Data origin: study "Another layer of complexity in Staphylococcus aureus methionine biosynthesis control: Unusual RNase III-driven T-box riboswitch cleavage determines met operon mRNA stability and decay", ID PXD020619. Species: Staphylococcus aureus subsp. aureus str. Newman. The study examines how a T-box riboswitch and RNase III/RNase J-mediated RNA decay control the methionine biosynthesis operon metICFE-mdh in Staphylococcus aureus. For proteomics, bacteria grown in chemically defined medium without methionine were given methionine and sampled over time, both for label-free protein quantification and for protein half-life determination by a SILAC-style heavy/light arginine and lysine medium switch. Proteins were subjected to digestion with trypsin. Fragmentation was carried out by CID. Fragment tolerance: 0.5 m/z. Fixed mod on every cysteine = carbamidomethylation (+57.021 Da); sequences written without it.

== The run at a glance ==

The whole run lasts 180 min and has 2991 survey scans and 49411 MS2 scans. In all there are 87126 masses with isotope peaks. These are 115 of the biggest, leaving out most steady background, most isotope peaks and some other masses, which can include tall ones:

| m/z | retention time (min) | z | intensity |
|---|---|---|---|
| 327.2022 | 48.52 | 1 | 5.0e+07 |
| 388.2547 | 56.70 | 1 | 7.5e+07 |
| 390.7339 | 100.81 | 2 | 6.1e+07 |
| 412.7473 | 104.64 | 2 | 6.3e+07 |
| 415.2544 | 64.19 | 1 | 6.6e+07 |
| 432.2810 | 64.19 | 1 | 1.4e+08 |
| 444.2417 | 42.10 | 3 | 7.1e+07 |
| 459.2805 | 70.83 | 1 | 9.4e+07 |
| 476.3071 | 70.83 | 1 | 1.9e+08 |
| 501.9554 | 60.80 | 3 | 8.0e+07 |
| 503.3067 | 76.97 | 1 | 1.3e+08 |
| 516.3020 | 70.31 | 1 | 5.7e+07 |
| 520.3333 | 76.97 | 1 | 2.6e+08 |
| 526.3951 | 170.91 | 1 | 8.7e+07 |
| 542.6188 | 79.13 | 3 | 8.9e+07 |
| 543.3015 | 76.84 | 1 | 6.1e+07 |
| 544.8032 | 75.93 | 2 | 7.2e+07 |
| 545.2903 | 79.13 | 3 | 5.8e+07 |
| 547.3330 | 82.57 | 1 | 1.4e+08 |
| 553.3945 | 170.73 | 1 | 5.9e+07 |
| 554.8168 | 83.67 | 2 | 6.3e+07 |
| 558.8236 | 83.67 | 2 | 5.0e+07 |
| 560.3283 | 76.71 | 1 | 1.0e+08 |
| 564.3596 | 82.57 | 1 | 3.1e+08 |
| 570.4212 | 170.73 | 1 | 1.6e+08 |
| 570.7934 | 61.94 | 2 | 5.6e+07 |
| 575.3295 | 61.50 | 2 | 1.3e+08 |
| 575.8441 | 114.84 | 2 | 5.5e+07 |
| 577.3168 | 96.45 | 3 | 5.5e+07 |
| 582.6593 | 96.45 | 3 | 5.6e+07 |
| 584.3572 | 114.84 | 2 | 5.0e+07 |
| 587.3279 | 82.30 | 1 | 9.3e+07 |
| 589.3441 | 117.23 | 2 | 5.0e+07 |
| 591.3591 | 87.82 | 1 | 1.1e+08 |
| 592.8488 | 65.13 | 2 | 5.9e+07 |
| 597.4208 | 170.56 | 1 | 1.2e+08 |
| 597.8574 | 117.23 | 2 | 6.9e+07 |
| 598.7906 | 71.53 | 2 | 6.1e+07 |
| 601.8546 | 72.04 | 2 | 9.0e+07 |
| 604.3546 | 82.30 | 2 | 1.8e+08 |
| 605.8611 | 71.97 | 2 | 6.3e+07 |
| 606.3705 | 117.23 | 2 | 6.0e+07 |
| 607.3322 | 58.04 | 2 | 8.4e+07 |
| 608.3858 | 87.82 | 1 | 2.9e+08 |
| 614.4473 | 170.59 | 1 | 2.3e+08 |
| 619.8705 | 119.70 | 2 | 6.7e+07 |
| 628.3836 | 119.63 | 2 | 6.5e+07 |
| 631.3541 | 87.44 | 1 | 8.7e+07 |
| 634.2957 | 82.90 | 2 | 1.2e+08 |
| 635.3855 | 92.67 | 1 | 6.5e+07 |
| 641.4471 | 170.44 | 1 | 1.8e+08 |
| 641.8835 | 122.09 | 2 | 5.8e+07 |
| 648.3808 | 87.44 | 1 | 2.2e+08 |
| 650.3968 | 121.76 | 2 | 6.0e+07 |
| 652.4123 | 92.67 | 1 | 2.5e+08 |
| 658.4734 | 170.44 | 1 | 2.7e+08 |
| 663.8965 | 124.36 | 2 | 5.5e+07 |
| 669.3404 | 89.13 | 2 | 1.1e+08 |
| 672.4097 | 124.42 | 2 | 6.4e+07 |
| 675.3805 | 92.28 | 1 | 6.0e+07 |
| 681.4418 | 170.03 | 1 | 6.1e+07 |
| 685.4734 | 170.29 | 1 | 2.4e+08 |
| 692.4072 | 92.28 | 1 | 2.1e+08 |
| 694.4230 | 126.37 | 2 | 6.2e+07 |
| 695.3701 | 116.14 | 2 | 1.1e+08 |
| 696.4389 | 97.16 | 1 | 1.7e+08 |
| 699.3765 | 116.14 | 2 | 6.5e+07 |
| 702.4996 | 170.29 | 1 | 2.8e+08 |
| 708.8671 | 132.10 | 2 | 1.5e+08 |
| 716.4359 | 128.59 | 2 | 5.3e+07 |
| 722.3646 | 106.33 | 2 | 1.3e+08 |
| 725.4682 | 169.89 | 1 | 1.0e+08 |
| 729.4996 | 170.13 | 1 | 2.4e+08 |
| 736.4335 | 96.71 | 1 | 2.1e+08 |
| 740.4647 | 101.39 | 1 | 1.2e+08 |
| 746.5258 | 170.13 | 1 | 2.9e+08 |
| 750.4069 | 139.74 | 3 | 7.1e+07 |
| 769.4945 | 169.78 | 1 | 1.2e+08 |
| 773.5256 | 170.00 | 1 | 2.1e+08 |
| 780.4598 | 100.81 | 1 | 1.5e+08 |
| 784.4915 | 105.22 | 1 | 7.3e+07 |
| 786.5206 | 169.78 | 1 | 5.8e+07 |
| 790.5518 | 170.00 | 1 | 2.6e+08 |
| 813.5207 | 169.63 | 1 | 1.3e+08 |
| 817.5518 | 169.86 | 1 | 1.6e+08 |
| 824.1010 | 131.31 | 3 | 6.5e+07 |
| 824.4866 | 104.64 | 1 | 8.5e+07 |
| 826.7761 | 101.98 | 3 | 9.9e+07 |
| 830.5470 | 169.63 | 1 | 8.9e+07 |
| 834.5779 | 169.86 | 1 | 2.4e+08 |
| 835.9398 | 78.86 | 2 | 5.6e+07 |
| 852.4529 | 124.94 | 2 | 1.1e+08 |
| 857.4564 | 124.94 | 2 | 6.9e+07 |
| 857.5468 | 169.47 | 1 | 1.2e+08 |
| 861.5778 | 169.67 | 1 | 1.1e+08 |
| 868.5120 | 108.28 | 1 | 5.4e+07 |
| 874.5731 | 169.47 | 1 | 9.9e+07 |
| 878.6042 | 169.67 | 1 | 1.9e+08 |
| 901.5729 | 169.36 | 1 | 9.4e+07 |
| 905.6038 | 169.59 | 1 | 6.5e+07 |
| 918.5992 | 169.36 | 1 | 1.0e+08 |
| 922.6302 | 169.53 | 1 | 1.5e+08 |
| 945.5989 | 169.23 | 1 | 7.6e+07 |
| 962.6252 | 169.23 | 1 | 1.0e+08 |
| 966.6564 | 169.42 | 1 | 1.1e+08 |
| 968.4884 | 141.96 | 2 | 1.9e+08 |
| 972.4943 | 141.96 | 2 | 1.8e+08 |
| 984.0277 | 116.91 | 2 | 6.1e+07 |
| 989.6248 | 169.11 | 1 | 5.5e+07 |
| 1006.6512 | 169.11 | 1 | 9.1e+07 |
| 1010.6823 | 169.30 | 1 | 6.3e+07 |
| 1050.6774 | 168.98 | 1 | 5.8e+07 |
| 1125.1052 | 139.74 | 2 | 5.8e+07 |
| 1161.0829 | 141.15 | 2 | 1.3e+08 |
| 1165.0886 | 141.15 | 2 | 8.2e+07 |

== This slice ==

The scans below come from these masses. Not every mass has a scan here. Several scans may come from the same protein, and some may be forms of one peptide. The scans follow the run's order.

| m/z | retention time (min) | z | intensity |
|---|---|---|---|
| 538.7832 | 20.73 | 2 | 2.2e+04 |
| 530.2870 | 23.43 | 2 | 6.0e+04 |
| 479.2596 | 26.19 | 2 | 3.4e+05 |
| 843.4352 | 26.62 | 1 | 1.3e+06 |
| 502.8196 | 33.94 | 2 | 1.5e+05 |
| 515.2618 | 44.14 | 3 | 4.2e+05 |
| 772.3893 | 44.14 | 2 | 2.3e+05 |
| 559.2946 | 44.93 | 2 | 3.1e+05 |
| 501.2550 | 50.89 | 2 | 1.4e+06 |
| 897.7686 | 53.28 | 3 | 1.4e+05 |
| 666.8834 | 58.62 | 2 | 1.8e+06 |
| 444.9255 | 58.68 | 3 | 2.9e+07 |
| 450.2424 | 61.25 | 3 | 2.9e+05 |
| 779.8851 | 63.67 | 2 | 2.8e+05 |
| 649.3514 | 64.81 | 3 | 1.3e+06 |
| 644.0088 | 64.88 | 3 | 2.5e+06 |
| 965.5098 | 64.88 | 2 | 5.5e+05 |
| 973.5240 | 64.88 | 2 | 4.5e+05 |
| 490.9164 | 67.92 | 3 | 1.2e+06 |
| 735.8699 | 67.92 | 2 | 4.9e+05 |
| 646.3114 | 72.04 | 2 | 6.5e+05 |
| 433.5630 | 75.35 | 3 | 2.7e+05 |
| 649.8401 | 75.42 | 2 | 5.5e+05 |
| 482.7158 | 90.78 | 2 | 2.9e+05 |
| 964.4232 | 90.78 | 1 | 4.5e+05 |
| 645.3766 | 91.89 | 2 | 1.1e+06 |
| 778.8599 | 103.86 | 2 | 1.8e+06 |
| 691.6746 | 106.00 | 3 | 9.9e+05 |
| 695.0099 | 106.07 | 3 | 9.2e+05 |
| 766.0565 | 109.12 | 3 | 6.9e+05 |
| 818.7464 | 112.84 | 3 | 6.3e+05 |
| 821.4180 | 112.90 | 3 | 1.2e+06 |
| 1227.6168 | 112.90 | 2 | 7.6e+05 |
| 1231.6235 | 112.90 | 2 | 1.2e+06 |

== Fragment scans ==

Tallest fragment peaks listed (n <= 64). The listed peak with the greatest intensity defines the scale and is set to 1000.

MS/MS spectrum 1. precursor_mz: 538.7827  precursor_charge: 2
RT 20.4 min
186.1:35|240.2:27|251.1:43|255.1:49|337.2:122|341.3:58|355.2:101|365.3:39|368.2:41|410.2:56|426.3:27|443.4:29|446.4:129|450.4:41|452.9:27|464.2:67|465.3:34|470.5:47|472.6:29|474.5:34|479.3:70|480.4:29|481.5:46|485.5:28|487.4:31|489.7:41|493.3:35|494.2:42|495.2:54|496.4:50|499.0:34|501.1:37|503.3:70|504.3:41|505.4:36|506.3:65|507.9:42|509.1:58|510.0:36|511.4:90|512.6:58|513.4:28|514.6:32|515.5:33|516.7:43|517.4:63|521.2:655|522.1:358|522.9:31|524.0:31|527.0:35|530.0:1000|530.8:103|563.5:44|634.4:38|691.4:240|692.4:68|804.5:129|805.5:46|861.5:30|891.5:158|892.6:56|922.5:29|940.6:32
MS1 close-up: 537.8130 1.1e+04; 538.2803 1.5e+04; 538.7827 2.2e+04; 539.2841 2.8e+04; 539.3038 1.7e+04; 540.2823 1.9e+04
Ranked matches:
#1 GQSLGAVDGHK(+8) [99%]
Assigned peaks: b2 = 186.1 | b3-H2O = 255.1 | y7-H2O²⁺ = 337.2 | b4-H2O = 368.2 | y9²⁺ or y4-H2O = 446.4 | y4 = 464.2 | precursor-H2O²⁺ = 530.0 | y5 = 563.5 | y6 = 634.4 | y7 = 691.4 | y7+i = 692.4 | y8 = 804.5 | y8+i = 805.5 | y9 = 891.5 | y9+i = 892.6 | b10 = 922.5

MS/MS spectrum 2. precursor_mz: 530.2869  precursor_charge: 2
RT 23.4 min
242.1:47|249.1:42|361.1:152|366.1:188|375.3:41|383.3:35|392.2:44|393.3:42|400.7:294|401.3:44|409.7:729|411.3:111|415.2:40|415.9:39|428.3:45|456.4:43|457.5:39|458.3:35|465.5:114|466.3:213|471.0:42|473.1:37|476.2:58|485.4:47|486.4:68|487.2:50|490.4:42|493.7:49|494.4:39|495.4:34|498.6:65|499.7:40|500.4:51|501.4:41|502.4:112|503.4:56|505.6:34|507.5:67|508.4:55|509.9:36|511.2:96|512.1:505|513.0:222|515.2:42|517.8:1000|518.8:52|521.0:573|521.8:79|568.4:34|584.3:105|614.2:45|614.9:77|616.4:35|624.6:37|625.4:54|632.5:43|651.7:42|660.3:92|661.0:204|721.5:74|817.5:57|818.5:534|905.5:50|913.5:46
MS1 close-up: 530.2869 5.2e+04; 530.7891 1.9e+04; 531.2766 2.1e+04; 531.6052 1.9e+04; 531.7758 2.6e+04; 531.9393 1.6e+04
Ranked matches:
#1 GALPHGVASDK(+8) [99%]
Assigned peaks: b3 = 242.1 | y7²⁺ = 361.1 | y8²⁺ = 409.7 | y4-NH3 = 411.3 | y4 = 428.3 | y9²⁺ = 466.3 | b5 = 476.2 | precursor-H2O²⁺ = 521.0 | y6 = 584.3 | b7 = 632.5 | y7 = 721.5 | y8 = 818.5 | b10 = 905.5 | y9-H2O = 913.5

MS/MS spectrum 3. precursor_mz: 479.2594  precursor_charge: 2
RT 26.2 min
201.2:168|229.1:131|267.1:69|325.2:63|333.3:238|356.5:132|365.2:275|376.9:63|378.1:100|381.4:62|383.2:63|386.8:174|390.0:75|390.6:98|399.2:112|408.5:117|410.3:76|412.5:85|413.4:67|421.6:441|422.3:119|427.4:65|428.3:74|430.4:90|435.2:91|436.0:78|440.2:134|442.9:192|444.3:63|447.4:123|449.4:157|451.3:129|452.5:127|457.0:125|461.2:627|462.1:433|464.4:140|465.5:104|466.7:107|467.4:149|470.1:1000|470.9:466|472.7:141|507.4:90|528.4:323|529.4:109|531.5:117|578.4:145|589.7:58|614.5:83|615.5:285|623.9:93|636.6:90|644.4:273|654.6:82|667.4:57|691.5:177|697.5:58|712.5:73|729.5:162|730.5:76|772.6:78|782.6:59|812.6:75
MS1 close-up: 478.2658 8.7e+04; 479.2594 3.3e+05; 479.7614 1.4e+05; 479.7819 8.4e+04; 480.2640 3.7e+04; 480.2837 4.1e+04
Ranked matches:
#1 NAGIATPASR [55%]
Assigned peaks: y3 = 333.3 | y8²⁺ = 386.8 | b5-NH3 = 410.3 | y9²⁺ = 422.3 | b5 = 427.4 | y4 = 430.4 | precursor-H2O²⁺ = 470.1 | b6 = 528.4 | b6+i = 529.4 | y5 = 531.5 | y7-H2O = 697.5 | y8 = 772.6

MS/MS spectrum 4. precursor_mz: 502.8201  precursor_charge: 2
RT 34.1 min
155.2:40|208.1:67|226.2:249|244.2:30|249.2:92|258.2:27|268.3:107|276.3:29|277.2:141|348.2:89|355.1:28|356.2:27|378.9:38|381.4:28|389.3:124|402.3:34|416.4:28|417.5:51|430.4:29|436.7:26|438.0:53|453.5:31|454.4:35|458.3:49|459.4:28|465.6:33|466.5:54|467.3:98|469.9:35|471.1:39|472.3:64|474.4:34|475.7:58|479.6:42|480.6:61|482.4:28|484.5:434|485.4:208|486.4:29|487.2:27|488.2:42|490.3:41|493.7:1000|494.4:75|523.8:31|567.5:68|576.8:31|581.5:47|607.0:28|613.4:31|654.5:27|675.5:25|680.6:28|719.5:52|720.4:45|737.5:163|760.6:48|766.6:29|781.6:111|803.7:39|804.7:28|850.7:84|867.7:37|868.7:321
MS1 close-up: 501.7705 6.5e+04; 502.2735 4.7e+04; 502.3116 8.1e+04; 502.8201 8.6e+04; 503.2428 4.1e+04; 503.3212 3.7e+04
Ranked matches:
#1 K(+8)STIIGEIK(+8) [99%]
Assigned peaks: y1 = 155.2 | y2 = 268.3 | y4 = 454.4 | precursor-H2O²⁺ = 493.7 | y5 = 567.5 | y6 = 680.6 | b7-H2O = 719.5 | b7 = 737.5 | y7 = 781.6 | b8 = 850.7 | y8 = 868.7

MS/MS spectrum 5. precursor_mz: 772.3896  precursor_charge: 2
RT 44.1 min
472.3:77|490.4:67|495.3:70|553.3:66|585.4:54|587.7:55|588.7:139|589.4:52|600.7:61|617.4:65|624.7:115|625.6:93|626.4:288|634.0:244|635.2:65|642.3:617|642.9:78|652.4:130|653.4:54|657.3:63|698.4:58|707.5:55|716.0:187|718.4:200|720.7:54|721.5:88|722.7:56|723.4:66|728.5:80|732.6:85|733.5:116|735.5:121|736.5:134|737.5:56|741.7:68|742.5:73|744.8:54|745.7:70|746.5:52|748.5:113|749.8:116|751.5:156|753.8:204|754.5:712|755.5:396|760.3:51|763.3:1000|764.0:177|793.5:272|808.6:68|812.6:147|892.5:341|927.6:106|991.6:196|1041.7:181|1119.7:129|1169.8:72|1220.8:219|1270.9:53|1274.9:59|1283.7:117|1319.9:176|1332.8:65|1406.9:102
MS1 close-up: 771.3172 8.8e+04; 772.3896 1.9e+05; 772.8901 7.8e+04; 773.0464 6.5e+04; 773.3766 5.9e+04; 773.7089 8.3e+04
Ranked matches:
#1 HSVTQVVGTYSEAR(+10) [99%]
Assigned peaks: y4 = 472.3 | b5 = 553.3 | y5-H2O = 617.4 | b6 = 652.4 | b6+i = 653.4 | y6-H2O = 718.4 | b7-H2O = 733.5 | y6 = 736.5 | y6+i = 737.5 | b7 = 751.5 | precursor-H2O²⁺ = 763.3 | y7 = 793.5 | b8 = 808.6 | y8 = 892.5 | y9 = 991.6 | y10 = 1119.7 | y11 = 1220.8 | y12 = 1319.9 | y13 = 1406.9

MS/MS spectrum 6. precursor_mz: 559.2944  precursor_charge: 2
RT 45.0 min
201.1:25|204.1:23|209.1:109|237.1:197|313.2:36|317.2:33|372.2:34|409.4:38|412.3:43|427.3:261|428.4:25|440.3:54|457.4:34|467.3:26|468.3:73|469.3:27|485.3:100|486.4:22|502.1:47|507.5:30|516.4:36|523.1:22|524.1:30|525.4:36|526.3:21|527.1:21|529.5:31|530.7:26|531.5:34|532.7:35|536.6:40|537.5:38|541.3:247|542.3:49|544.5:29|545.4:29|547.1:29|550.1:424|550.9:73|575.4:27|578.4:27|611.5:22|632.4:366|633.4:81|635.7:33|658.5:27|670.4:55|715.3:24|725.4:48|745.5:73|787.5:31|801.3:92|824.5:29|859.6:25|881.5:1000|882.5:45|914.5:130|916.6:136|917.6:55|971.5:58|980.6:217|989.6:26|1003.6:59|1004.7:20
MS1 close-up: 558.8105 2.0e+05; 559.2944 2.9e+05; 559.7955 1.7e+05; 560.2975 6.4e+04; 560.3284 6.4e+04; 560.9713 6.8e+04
Ranked matches:
#1 HVGVNYMLGK [99%]
Assigned peaks: y2 = 204.1 | a2 = 209.1 | b2 = 237.1 | y3 = 317.2 | precursor-H2O²⁺ = 550.1 | b6 = 670.4 | y6 = 725.4 | b7 = 801.3 | y7 = 824.5 | y8 = 881.5 | y8+i = 882.5 | b8 = 914.5 | b9 = 971.5 | y9 = 980.6

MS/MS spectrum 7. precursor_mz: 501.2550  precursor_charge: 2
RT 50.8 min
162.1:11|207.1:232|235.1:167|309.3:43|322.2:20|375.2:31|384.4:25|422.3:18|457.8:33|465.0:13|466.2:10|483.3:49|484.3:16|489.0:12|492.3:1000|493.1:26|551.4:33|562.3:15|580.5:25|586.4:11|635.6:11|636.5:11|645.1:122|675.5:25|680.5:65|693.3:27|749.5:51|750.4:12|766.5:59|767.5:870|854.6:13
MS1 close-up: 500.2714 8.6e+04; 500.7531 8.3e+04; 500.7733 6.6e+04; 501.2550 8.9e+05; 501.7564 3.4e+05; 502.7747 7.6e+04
Ranked matches:
#1 SFSEELGPK(+8) [99%]
Assigned peaks: a2 = 207.1 | b2 = 235.1 | y3 = 309.3 | b3 = 322.2 | y7²⁺ = 384.4 | y8²⁺ = 457.8 | precursor-H2O²⁺ = 492.3 | y5 = 551.4 | b5-H2O = 562.3 | b5 = 580.5 | b6-H2O = 675.5 | y6 = 680.5 | b6 = 693.3 | y7-H2O = 749.5 | y7 = 767.5

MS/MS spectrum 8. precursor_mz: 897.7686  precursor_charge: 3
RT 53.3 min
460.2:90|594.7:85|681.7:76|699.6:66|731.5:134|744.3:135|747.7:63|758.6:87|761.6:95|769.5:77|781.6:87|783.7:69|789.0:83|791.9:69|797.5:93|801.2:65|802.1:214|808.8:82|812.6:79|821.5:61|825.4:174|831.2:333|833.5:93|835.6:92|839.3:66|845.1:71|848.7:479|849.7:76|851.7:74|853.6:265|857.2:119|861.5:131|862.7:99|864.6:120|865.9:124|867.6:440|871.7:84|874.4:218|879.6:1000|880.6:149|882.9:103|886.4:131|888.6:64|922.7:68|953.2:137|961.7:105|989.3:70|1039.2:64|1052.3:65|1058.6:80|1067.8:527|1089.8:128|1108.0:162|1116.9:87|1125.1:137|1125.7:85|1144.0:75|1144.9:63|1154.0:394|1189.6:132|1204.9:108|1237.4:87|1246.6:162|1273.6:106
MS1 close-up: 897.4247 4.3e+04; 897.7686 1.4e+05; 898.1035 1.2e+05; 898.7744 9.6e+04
Ranked matches:
#1 AENAGDGTATKVDKEDQISATEAIEK [99%]
Assigned peaks: y4 = 460.2 | b8-NH3 = 699.6 | y13²⁺ = 731.5 | y7 = 761.6 | b9-H2O = 769.5 | y14²⁺ = 789.0 | b16²⁺ = 802.1 | y24³⁺ = 831.2 | y8 = 848.7 | y8+i = 849.7 | b17-H2O²⁺ = 857.2 | b10 = 888.6 | b18²⁺ = 922.7 | y17²⁺ = 953.2 | y9 = 961.7 | y19²⁺ = 1039.2 | b21²⁺ = 1052.3 | y20²⁺ = 1067.8 | y10 = 1089.8 | b22²⁺ = 1116.9 | y22²⁺ = 1154.0 | y11 = 1204.9 | y24²⁺ = 1246.6 | b25²⁺ = 1273.6

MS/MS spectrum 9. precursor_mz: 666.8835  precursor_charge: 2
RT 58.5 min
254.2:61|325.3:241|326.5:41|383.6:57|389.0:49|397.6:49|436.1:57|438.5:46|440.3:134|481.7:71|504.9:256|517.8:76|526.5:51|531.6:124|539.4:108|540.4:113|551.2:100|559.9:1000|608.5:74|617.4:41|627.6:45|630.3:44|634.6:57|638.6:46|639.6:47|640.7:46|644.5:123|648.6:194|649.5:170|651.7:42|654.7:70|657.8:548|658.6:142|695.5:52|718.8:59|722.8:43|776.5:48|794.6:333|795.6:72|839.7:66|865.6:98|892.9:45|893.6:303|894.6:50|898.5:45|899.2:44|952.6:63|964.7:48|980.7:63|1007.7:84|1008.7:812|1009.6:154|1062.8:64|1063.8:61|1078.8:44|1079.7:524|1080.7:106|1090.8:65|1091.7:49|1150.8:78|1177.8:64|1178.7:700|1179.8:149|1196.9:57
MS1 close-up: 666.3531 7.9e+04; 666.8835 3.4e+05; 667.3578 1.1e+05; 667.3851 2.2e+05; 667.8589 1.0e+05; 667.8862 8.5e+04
Ranked matches:
#1 VDR(+10)LNSVVDAVK(+8) [99%]
Assigned peaks: y2 = 254.2 | y3 = 325.3 | y4 = 440.3 | b9²⁺ = 504.9 | b10-H2O²⁺ = 531.6 | y5 = 539.4 | b10²⁺ = 540.4 | y10²⁺ = 559.9 | b5 = 608.5 | y11²⁺ = 617.4 | y6 = 638.6 | precursor-H2O²⁺ = 657.8 | b6 = 695.5 | b7-H2O = 776.5 | b7 = 794.6 | b7+i = 795.6 | y8 = 839.7 | a8 = 865.6 | b8 = 893.6 | b8+i = 894.6 | y9 = 952.6 | b9 = 1008.7 | b9+i = 1009.6 | b10 = 1079.7 | b10+i = 1080.7 | a11 = 1150.8 | b11 = 1178.7 | b11+i = 1179.8

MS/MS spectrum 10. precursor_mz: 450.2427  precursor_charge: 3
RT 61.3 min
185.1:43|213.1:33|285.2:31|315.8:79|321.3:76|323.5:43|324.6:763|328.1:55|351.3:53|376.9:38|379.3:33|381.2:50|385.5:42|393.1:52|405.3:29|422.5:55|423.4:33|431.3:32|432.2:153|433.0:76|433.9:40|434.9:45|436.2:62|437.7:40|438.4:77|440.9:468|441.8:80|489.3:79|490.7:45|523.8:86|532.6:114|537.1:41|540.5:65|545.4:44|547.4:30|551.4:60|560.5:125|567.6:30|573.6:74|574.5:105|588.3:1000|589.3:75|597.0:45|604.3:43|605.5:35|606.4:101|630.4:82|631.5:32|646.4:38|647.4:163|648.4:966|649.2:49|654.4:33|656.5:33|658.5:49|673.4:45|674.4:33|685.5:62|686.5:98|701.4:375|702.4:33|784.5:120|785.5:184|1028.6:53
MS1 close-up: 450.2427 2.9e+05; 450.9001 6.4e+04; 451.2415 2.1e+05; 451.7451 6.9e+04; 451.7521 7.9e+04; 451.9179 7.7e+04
Ranked matches:
#1 HFGFVIPDDK(+8)R(+10) [99%]
Assigned peaks: y1 = 185.1 | b2 = 285.2 | y2 = 321.3 | y5²⁺ = 324.6 | b6²⁺ = 351.3 | b4 = 489.3 | y9-H2O²⁺ = 523.8 | y9²⁺ = 532.6 | y4 = 551.4 | b5 = 588.3 | b5+i = 589.3 | y10²⁺ = 606.4 | y5-H2O = 630.4 | y5-H2O+i = 631.5 | y5 = 648.4 | b6 = 701.4 | b6+i = 702.4 | b9 = 1028.6

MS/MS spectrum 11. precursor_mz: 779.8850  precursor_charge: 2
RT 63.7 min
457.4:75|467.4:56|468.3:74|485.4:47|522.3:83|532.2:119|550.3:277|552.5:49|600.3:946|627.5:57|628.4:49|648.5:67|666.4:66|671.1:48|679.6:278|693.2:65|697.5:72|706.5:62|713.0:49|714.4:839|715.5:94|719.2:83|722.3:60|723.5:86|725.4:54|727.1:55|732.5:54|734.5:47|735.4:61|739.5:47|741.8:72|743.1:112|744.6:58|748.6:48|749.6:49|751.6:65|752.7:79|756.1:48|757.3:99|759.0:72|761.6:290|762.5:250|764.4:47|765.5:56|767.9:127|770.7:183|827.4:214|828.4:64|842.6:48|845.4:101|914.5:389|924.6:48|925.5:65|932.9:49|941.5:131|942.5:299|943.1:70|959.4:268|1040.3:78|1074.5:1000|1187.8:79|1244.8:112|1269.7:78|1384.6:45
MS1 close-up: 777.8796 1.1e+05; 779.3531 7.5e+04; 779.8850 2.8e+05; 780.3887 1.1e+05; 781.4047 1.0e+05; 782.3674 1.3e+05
Ranked matches:
#1 LSNGICSLNPNVDR [99%]
Assigned peaks: a5 = 457.4 | b5-H2O = 467.4 | b5-NH3 = 468.3 | y5 = 600.3 | y6 = 714.4 | y6+i = 715.5 | y13²⁺ = 723.5 | b7 = 732.5 | precursor-H2O²⁺ = 770.7 | y7 or b8-H2O = 827.4 | b8 = 845.4 | y8 = 914.5 | b9-H2O = 941.5 | b9-NH3 = 942.5 | b9 = 959.4 | y9 = 1074.5 | y11 = 1244.8 | b12 = 1269.7 | b13 = 1384.6

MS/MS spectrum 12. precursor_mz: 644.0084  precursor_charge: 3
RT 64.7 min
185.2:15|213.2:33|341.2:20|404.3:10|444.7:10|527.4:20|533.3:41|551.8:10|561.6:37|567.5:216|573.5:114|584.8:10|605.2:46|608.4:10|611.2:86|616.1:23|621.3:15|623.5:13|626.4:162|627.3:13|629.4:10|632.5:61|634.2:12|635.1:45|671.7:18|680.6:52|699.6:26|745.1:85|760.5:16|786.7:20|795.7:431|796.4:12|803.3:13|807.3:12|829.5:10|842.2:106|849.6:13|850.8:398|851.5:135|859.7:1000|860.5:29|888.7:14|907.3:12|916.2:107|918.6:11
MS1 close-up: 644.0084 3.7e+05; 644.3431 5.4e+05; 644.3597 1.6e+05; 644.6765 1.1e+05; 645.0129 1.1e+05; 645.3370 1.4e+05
Ranked matches:
#1 VLQTEEQVDKNIEGISK [99%]
Assigned peaks: b2 = 213.2 | b3 = 341.2 | y5 = 533.3 | y15-H2O³⁺ = 567.5 | y15³⁺ = 573.5 | y16³⁺ = 611.2 | y11²⁺ = 616.1 | y12²⁺ = 680.6 | b12²⁺ = 699.6 | y13²⁺ = 745.1 | y14²⁺ = 795.7 | y15-H2O²⁺ or y15-NH3²⁺ = 850.8 | y15²⁺ = 859.7 | y16²⁺ = 916.2

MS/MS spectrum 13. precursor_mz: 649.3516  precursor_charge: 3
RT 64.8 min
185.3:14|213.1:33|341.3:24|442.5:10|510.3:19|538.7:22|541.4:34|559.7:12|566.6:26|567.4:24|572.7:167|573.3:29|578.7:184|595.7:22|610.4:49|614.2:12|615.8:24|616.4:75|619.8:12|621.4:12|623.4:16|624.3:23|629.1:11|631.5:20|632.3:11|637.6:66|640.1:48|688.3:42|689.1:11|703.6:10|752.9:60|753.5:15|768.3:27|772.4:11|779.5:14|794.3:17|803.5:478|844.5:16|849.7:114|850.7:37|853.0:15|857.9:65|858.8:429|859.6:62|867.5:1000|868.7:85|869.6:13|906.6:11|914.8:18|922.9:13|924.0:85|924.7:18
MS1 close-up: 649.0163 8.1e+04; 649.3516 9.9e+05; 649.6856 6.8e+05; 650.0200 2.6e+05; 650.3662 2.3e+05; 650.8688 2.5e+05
Against scan 12, this peptide measures about 16.03 Da heavier. Recurring here: that scan's b2 and b3. Moved by the same mass, divided by the ion's charge: that scan's y12²⁺ to 688.3, y13²⁺ to 752.9, y14²⁺ to 803.5, y15²⁺ to 867.5, y15³⁺ to 578.7.
Ranked matches:
#1 VLQTEEQVDK(+8)NIEGISK(+8) [99%]
Assigned peaks: b2 = 213.1 | b3 = 341.3 | y5 = 541.4 | y15-H2O³⁺ = 572.7 | y15³⁺ = 578.7 | y16³⁺ = 616.4 | y12²⁺ = 688.3 | y13²⁺ = 752.9 | y7 = 768.3 | y14²⁺ = 803.5 | y15-H2O²⁺ or y15-NH3²⁺ = 858.8 | y15²⁺ = 867.5 | y16²⁺ = 924.0

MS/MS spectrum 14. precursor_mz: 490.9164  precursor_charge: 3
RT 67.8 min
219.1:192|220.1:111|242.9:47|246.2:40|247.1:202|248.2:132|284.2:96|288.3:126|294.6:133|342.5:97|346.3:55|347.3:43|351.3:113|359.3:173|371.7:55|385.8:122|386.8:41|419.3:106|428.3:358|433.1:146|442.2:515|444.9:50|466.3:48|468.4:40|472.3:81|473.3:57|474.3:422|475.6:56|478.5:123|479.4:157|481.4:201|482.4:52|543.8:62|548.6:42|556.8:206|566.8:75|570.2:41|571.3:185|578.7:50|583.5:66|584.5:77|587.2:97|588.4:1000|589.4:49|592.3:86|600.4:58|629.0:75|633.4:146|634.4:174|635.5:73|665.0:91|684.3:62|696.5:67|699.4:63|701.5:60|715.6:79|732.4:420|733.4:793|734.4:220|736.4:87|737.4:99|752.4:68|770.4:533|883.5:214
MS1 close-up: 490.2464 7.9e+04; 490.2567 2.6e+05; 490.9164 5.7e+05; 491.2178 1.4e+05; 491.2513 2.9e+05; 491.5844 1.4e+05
Ranked matches:
#1 FIHGEDALNDAIR [99%]
Assigned peaks: y2 = 288.3 | y6²⁺ = 351.3 | y3 = 359.3 | b7²⁺ = 385.8 | b8²⁺ or y12³⁺ = 442.2 | y4 = 474.3 | b10²⁺ = 556.8 | y5-NH3 = 571.3 | b5 = 584.5 | y5 = 588.4 | y5+i = 589.4 | b11²⁺ = 592.3 | b6 = 699.4 | y6 = 701.5 | b7 = 770.4 | b8 = 883.5

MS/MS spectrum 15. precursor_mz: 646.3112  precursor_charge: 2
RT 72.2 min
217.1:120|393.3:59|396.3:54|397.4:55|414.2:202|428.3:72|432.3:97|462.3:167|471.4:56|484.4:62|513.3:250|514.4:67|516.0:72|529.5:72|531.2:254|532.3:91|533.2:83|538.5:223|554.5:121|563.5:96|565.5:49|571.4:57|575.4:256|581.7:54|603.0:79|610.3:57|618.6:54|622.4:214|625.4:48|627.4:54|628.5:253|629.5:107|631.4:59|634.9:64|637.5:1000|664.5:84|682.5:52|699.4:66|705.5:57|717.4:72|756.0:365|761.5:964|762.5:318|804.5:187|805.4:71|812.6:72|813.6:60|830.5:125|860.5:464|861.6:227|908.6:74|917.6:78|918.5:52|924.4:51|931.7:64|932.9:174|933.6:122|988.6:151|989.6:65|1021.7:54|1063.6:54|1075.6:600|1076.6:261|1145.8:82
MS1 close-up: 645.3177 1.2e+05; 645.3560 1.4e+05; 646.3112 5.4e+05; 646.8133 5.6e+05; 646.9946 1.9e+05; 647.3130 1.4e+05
Ranked matches:
#1 SESGAVWLDAEK [99%]
Assigned peaks: b2 = 217.1 | b5-H2O = 414.2 | b5 = 432.3 | y4 = 462.3 | b6-H2O = 513.3 | b6-H2O+i = 514.4 | b6 = 531.2 | b6+i = 532.3 | y10²⁺ = 538.5 | y5 = 575.4 | y11²⁺ = 603.0 | precursor-H2O²⁺ = 637.5 | b7-H2O = 699.4 | b7 = 717.4 | y6 = 761.5 | y6+i = 762.5 | b8 = 830.5 | y7 = 860.5 | y7+i = 861.6 | a9 = 917.6 | y8 = 931.7 | y9 = 988.6 | y9+i = 989.6 | y10 = 1075.6 | y10+i = 1076.6

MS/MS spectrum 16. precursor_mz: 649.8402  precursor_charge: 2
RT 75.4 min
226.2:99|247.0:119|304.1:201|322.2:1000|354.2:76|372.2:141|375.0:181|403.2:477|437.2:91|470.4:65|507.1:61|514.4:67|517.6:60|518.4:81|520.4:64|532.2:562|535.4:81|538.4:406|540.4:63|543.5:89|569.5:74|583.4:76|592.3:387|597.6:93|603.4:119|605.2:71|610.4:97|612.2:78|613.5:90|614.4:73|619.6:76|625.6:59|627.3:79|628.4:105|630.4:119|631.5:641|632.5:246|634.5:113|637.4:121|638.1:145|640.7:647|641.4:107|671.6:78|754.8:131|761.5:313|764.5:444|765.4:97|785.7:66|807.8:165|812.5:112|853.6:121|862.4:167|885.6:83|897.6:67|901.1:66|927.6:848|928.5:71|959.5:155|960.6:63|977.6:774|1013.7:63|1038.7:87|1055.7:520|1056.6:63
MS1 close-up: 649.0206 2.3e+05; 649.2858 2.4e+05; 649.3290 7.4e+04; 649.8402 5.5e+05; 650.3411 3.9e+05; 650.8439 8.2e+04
Ranked matches:
#1 DKQYLITDFR [99%]
Assigned peaks: b2-H2O = 226.2 | y2 = 322.2 | b3-H2O = 354.2 | b3 = 372.2 | y3 = 437.2 | b4-NH3 = 518.4 | y4-H2O = 520.4 | b4 = 535.4 | y4 = 538.4 | y9-H2O²⁺ = 583.4 | y9²⁺ = 592.3 | b5-H2O = 630.4 | precursor-H2O²⁺ = 640.7 | b6 = 761.5 | y6 = 764.5 | y6+i = 765.4 | b7 = 862.4 | y7 = 927.6 | y7+i = 928.5 | b8-H2O = 959.5 | b8 = 977.6 | y8 = 1055.7 | y8+i = 1056.6

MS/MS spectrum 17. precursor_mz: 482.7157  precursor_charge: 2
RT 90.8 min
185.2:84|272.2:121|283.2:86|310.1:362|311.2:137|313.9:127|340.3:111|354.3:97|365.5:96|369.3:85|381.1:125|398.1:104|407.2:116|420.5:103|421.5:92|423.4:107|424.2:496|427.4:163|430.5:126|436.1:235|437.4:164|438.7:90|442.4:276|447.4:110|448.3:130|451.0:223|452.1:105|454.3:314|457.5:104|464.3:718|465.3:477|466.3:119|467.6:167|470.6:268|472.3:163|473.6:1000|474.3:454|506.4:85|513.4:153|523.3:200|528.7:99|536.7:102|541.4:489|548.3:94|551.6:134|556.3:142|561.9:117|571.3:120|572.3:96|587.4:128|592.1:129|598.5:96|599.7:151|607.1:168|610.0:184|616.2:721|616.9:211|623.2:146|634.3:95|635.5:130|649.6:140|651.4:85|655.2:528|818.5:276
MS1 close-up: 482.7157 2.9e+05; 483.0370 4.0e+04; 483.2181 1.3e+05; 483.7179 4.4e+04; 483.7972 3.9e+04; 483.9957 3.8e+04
Ranked matches:
#1 YFMVNYQ [98%]
Assigned peaks: a2 = 283.2 | y2 = 310.1 | y3-NH3 = 407.2 | y3 = 424.2 | b3 = 442.4 | precursor-H2O²⁺ = 473.6 | y4 or b4-H2O = 523.3 | b4 = 541.4 | b5 = 655.2

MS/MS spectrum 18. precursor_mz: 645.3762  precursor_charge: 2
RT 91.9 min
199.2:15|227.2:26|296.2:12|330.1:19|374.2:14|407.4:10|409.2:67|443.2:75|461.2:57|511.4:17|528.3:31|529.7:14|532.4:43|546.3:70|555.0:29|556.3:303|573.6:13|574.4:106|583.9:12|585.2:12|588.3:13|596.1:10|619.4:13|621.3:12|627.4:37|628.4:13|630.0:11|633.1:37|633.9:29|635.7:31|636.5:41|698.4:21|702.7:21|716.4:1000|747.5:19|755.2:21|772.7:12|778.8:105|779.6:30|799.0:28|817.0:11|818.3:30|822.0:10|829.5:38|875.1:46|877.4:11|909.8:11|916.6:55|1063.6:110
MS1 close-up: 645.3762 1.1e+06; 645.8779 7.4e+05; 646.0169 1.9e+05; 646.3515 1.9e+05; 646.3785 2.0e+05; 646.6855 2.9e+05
Ranked matches:
#1 LIFSIPGSTGAVK [99%]
Assigned peaks: b2 = 227.2 | b4-H2O = 443.2 | b4 = 461.2 | y11²⁺ = 532.4 | a5 = 546.3 | b5-H2O = 556.3 | b5 = 574.4 | precursor-H2O²⁺ = 636.5 | y8-H2O = 698.4 | y8 = 716.4 | y9 = 829.5 | y11 = 1063.6

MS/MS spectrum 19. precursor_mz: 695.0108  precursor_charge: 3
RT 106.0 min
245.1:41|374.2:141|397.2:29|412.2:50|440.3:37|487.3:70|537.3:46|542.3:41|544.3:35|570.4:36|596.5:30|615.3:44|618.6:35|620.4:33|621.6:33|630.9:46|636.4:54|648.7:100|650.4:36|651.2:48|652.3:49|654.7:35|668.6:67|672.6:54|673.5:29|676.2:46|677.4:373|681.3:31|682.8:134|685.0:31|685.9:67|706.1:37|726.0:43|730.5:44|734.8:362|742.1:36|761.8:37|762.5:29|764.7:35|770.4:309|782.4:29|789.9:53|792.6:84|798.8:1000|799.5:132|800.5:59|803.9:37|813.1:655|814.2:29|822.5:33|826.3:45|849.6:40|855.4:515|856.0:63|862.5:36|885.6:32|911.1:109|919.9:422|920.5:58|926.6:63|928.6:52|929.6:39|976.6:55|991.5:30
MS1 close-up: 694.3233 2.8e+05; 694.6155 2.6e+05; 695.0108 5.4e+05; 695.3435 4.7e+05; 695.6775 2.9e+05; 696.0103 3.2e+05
Ranked matches:
#1 MLELGADGPSFDTIVASGHR(+10) [99%]
Assigned peaks: b2 = 245.1 | b3 = 374.2 | b4 = 487.3 | y5 = 537.3 | b5 = 544.3 | b6 = 615.3 | y6 = 636.4 | y12²⁺ = 648.7 | y13²⁺ = 677.4 | b7 = 730.5 | y14²⁺ = 734.8 | y15²⁺ = 770.4 | y16²⁺ = 798.8 | y17²⁺ = 855.4 | y18-H2O²⁺ = 911.1 | y18²⁺ = 919.9 | y19²⁺ = 976.6

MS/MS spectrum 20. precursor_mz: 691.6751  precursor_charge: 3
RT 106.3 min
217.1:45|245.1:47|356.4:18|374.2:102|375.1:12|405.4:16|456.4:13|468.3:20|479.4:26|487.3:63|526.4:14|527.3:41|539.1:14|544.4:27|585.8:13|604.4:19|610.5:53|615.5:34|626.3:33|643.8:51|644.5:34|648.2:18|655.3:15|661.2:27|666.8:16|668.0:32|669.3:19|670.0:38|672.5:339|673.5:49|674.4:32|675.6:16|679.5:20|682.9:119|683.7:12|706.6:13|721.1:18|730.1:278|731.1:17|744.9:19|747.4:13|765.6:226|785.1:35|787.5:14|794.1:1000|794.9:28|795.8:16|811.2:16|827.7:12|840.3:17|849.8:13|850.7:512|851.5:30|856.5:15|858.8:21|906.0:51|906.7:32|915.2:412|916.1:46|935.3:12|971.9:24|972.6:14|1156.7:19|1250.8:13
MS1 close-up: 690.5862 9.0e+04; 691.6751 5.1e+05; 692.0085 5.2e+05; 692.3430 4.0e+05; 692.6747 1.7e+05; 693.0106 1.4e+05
Relative to scan 19, this peptide measures about 10.01 Da lighter. The peaks in common include scan 19's b2, b3, b4, b5 and b6. Moved by the same mass, divided by the ion's charge: that scan's y5 to 527.3, y6 to 626.3, y12²⁺ to 643.8, y13²⁺ to 672.5, y14²⁺ to 730.1.
Ranked matches:
#1 MLELGADGPSFDTIVASGHR [99%]
Assigned peaks: a2 = 217.1 | b2 = 245.1 | b3 = 374.2 | b3+i = 375.1 | b4 = 487.3 | y5 = 527.3 | b5 = 544.4 | y18³⁺ = 610.5 | b6 = 615.5 | y6 = 626.3 | y12²⁺ = 643.8 | b13²⁺ = 668.0 | y13²⁺ = 672.5 | y14²⁺ = 730.1 | y15²⁺ = 765.6 | y16²⁺ = 794.1 | y17²⁺ = 850.7 | y18-H2O²⁺ = 906.0 | y18²⁺ = 915.2

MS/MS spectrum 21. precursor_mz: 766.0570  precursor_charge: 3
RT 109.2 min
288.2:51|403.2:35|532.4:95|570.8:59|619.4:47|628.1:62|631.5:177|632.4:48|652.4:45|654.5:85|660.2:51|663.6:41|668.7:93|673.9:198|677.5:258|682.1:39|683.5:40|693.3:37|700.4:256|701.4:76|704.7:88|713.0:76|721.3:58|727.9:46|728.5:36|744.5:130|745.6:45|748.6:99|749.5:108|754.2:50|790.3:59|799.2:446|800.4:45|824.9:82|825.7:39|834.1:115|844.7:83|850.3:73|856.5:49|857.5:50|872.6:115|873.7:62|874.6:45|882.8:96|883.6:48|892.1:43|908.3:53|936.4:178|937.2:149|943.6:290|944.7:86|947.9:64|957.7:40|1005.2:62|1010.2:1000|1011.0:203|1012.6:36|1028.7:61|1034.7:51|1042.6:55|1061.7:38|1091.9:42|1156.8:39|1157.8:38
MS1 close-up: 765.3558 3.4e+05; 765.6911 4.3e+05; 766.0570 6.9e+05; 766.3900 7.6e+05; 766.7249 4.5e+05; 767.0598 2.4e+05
Ranked matches:
#1 NDDKNLPTNQNVAQLVEDLR [99%]
Assigned peaks: y2 = 288.2 | y3 = 403.2 | y4 = 532.4 | b11²⁺ = 628.1 | y5 = 631.5 | y5+i = 632.4 | b12²⁺ = 677.5 | b6 = 700.4 | b6+i = 701.4 | b13²⁺ = 713.0 | y6 = 744.5 | y6+i = 745.6 | y14²⁺ = 799.2 | y7 = 872.6 | y7+i = 873.7 | y8 = 943.6 | y8+i = 944.7 | b18²⁺ = 1005.2 | b9 = 1012.6 | y9 = 1042.6 | b19²⁺ = 1061.7 | y19²⁺ = 1091.9 | y10 = 1156.8

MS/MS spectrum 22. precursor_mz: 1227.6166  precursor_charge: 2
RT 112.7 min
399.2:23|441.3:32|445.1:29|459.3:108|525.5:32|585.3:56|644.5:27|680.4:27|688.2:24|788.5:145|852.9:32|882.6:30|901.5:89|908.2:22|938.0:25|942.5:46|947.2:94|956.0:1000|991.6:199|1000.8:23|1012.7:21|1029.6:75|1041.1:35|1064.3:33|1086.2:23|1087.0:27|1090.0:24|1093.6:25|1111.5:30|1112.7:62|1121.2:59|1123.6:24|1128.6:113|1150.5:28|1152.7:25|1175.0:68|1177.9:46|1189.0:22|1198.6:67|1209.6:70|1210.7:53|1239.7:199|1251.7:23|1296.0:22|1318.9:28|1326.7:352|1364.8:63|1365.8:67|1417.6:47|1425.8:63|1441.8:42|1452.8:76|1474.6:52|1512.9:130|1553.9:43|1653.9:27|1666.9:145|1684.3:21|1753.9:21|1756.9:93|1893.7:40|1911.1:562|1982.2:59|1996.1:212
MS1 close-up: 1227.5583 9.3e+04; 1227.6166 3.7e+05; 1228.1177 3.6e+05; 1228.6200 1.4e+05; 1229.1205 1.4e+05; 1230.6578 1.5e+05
Ranked matches:
#1 VNCVAPGPFWSPLQISGGQPQSK [99%]
Assigned peaks: y4-H2O = 441.3 | y4 = 459.3 | y6 = 644.5 | b7-H2O = 680.4 | y8 = 788.5 | y9 = 901.5 | b9 = 942.5 | y18-H2O²⁺ = 947.2 | y18²⁺ = 956.0 | y19²⁺ = 991.6 | y10 = 1029.6 | y20²⁺ = 1041.1 | b10-NH3 = 1111.5 | y21²⁺ = 1121.2 | b10 = 1128.6 | b11-NH3 = 1198.6 | y12 = 1239.7 | y13 = 1326.7 | b13 = 1425.8 | y14 = 1512.9 | b14 = 1553.9 | b15 = 1666.9 | b16 = 1753.9 | y16 = 1756.9 | y18 = 1911.1 | b19 = 1996.1

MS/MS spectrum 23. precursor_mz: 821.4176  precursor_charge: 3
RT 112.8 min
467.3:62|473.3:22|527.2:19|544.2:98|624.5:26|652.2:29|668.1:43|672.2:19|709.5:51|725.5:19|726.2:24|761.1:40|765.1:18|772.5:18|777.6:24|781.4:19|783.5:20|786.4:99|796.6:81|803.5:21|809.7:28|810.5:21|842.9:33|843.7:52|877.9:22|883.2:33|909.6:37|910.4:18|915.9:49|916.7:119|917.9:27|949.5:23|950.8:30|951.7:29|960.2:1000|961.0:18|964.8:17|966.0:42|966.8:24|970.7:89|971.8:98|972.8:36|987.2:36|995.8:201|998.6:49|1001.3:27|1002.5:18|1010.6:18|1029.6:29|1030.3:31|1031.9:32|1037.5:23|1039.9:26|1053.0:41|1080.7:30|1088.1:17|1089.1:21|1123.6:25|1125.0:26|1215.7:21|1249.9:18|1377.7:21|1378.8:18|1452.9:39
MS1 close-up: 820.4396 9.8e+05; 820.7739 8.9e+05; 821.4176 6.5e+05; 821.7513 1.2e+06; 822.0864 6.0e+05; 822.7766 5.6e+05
Against scan 22, this peptide measures about 8.01 Da heavier. Moved by the same mass, divided by the ion's charge: scan 22's y4 to 467.3, y8 to 796.6, y9 to 909.6, y18²⁺ to 960.2, y19²⁺ to 995.8.
Ranked matches:
#1 VNCVAPGPFWSPLQISGGQPQSK(+8) [99%]
Assigned peaks: y4 = 467.3 | b4 = 473.3 | b5 = 544.2 | y13²⁺ = 668.1 | y7 = 709.5 | y14²⁺ = 761.1 | y8 = 796.6 | y16²⁺ = 883.2 | y9 = 909.6 | y18²⁺ = 960.2 | y19²⁺ = 995.8 | b19²⁺ = 998.6 | b11 = 1215.7

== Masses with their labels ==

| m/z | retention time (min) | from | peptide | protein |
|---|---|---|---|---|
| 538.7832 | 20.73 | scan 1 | GQSLGAVDGHK(+8) | rnr |
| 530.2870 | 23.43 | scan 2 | GALPHGVASDK(+8) | Proline dipeptidase (A0A0H3KCW8) |
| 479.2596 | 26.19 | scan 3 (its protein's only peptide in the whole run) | NAGIATPASR (uncertain) | vanA, if the peptide is right (rests on one peptide) |
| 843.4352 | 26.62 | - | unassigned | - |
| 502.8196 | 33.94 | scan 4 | K(+8)STIIGEIK(+8) | Proline dipeptidase (A0A0H3KCW8) |
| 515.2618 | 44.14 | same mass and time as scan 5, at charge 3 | HSVTQVVGTYSEAR(+10) | rnr |
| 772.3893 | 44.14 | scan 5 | HSVTQVVGTYSEAR(+10) | rnr |
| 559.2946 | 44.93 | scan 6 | HVGVNYMLGK | tyrS |
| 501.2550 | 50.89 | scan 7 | SFSEELGPK(+8) | Oxidoreductase, short chain dehydrogenase/reductase family protein (A0A0H3KEP6) |
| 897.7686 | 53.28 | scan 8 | AENAGDGTATKVDKEDQISATEAIEK | SAV0385 |
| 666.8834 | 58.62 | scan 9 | VDR(+10)LNSVVDAVK(+8) | SAV1739 |
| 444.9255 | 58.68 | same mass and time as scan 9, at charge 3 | VDR(+10)LNSVVDAVK(+8) | SAV1739 |
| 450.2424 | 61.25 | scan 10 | HFGFVIPDDK(+8)R(+10) | rnr |
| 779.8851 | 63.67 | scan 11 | LSNGICSLNPNVDR | rnr |
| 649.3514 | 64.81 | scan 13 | VLQTEEQVDK(+8)NIEGISK(+8) | tyrS |
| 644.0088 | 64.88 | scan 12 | VLQTEEQVDKNIEGISK | tyrS |
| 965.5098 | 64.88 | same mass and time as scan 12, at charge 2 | VLQTEEQVDKNIEGISK | tyrS |
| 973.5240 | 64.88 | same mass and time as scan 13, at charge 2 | VLQTEEQVDK(+8)NIEGISK(+8) | tyrS |
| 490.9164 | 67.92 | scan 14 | FIHGEDALNDAIR | tyrS |
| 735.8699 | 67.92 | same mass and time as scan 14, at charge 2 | FIHGEDALNDAIR | tyrS |
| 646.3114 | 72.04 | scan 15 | SESGAVWLDAEK | tyrS |
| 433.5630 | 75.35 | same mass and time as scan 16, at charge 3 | DKQYLITDFR | Proline dipeptidase (A0A0H3KCW8) |
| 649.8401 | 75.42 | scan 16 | DKQYLITDFR | Proline dipeptidase (A0A0H3KCW8) |
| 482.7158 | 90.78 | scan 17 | YFMVNYQ | tyrS |
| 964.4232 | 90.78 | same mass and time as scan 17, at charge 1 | YFMVNYQ | tyrS |
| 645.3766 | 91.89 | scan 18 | LIFSIPGSTGAVK | moaB |
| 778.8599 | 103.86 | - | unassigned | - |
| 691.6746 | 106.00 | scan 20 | MLELGADGPSFDTIVASGHR | Proline dipeptidase (A0A0H3KCW8) |
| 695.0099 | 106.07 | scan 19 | MLELGADGPSFDTIVASGHR(+10) | Proline dipeptidase (A0A0H3KCW8) |
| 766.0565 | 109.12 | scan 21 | NDDKNLPTNQNVAQLVEDLR | SAV0385 |
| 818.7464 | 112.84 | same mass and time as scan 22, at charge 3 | VNCVAPGPFWSPLQISGGQPQSK | Oxidoreductase, short chain dehydrogenase/reductase family protein (A0A0H3KEP6) |
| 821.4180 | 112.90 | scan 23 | VNCVAPGPFWSPLQISGGQPQSK(+8) | Oxidoreductase, short chain dehydrogenase/reductase family protein (A0A0H3KEP6) |
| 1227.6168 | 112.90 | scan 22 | VNCVAPGPFWSPLQISGGQPQSK | Oxidoreductase, short chain dehydrogenase/reductase family protein (A0A0H3KEP6) |
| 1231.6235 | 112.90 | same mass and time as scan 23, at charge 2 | VNCVAPGPFWSPLQISGGQPQSK(+8) | Oxidoreductase, short chain dehydrogenase/reductase family protein (A0A0H3KEP6) |

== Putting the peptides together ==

- Scans 1, 5, 10 and 11: 4 peptides of Ribonuclease R (rnr, A0A0H3KBL1). These scans cover residues 138-162, 172-182 and 328-341 of its 790 residues.
- Scans 2, 4, 16, 19 and 20: 4 peptides of Proline dipeptidase (NWMN_1434, A0A0H3KCW8). These scans cover residues 45-54, 72-80 and 170-200 of its 353 residues.
- Scans 6, 12, 13, 14, 15 and 17: 5 peptides of Tyrosine--tRNA ligase (tyrS, A6QHR2). These scans cover residues 89-105, 143-152, 235-246, 306-318 and 414-420 of its 420 residues.
- Scans 7, 22 and 23: 2 peptides of Oxidoreductase, short chain dehydrogenase/reductase family protein (NWMN_2229, A0A0H3KEP6). These scans cover residues 211-219 and 223-245 of its 293 residues.
- Scans 8 and 21: 2 peptides of Uncharacterized protein SAV0385 (SAV0385, P60854). These scans cover residues 85-104 and 209-234 of its 318 residues.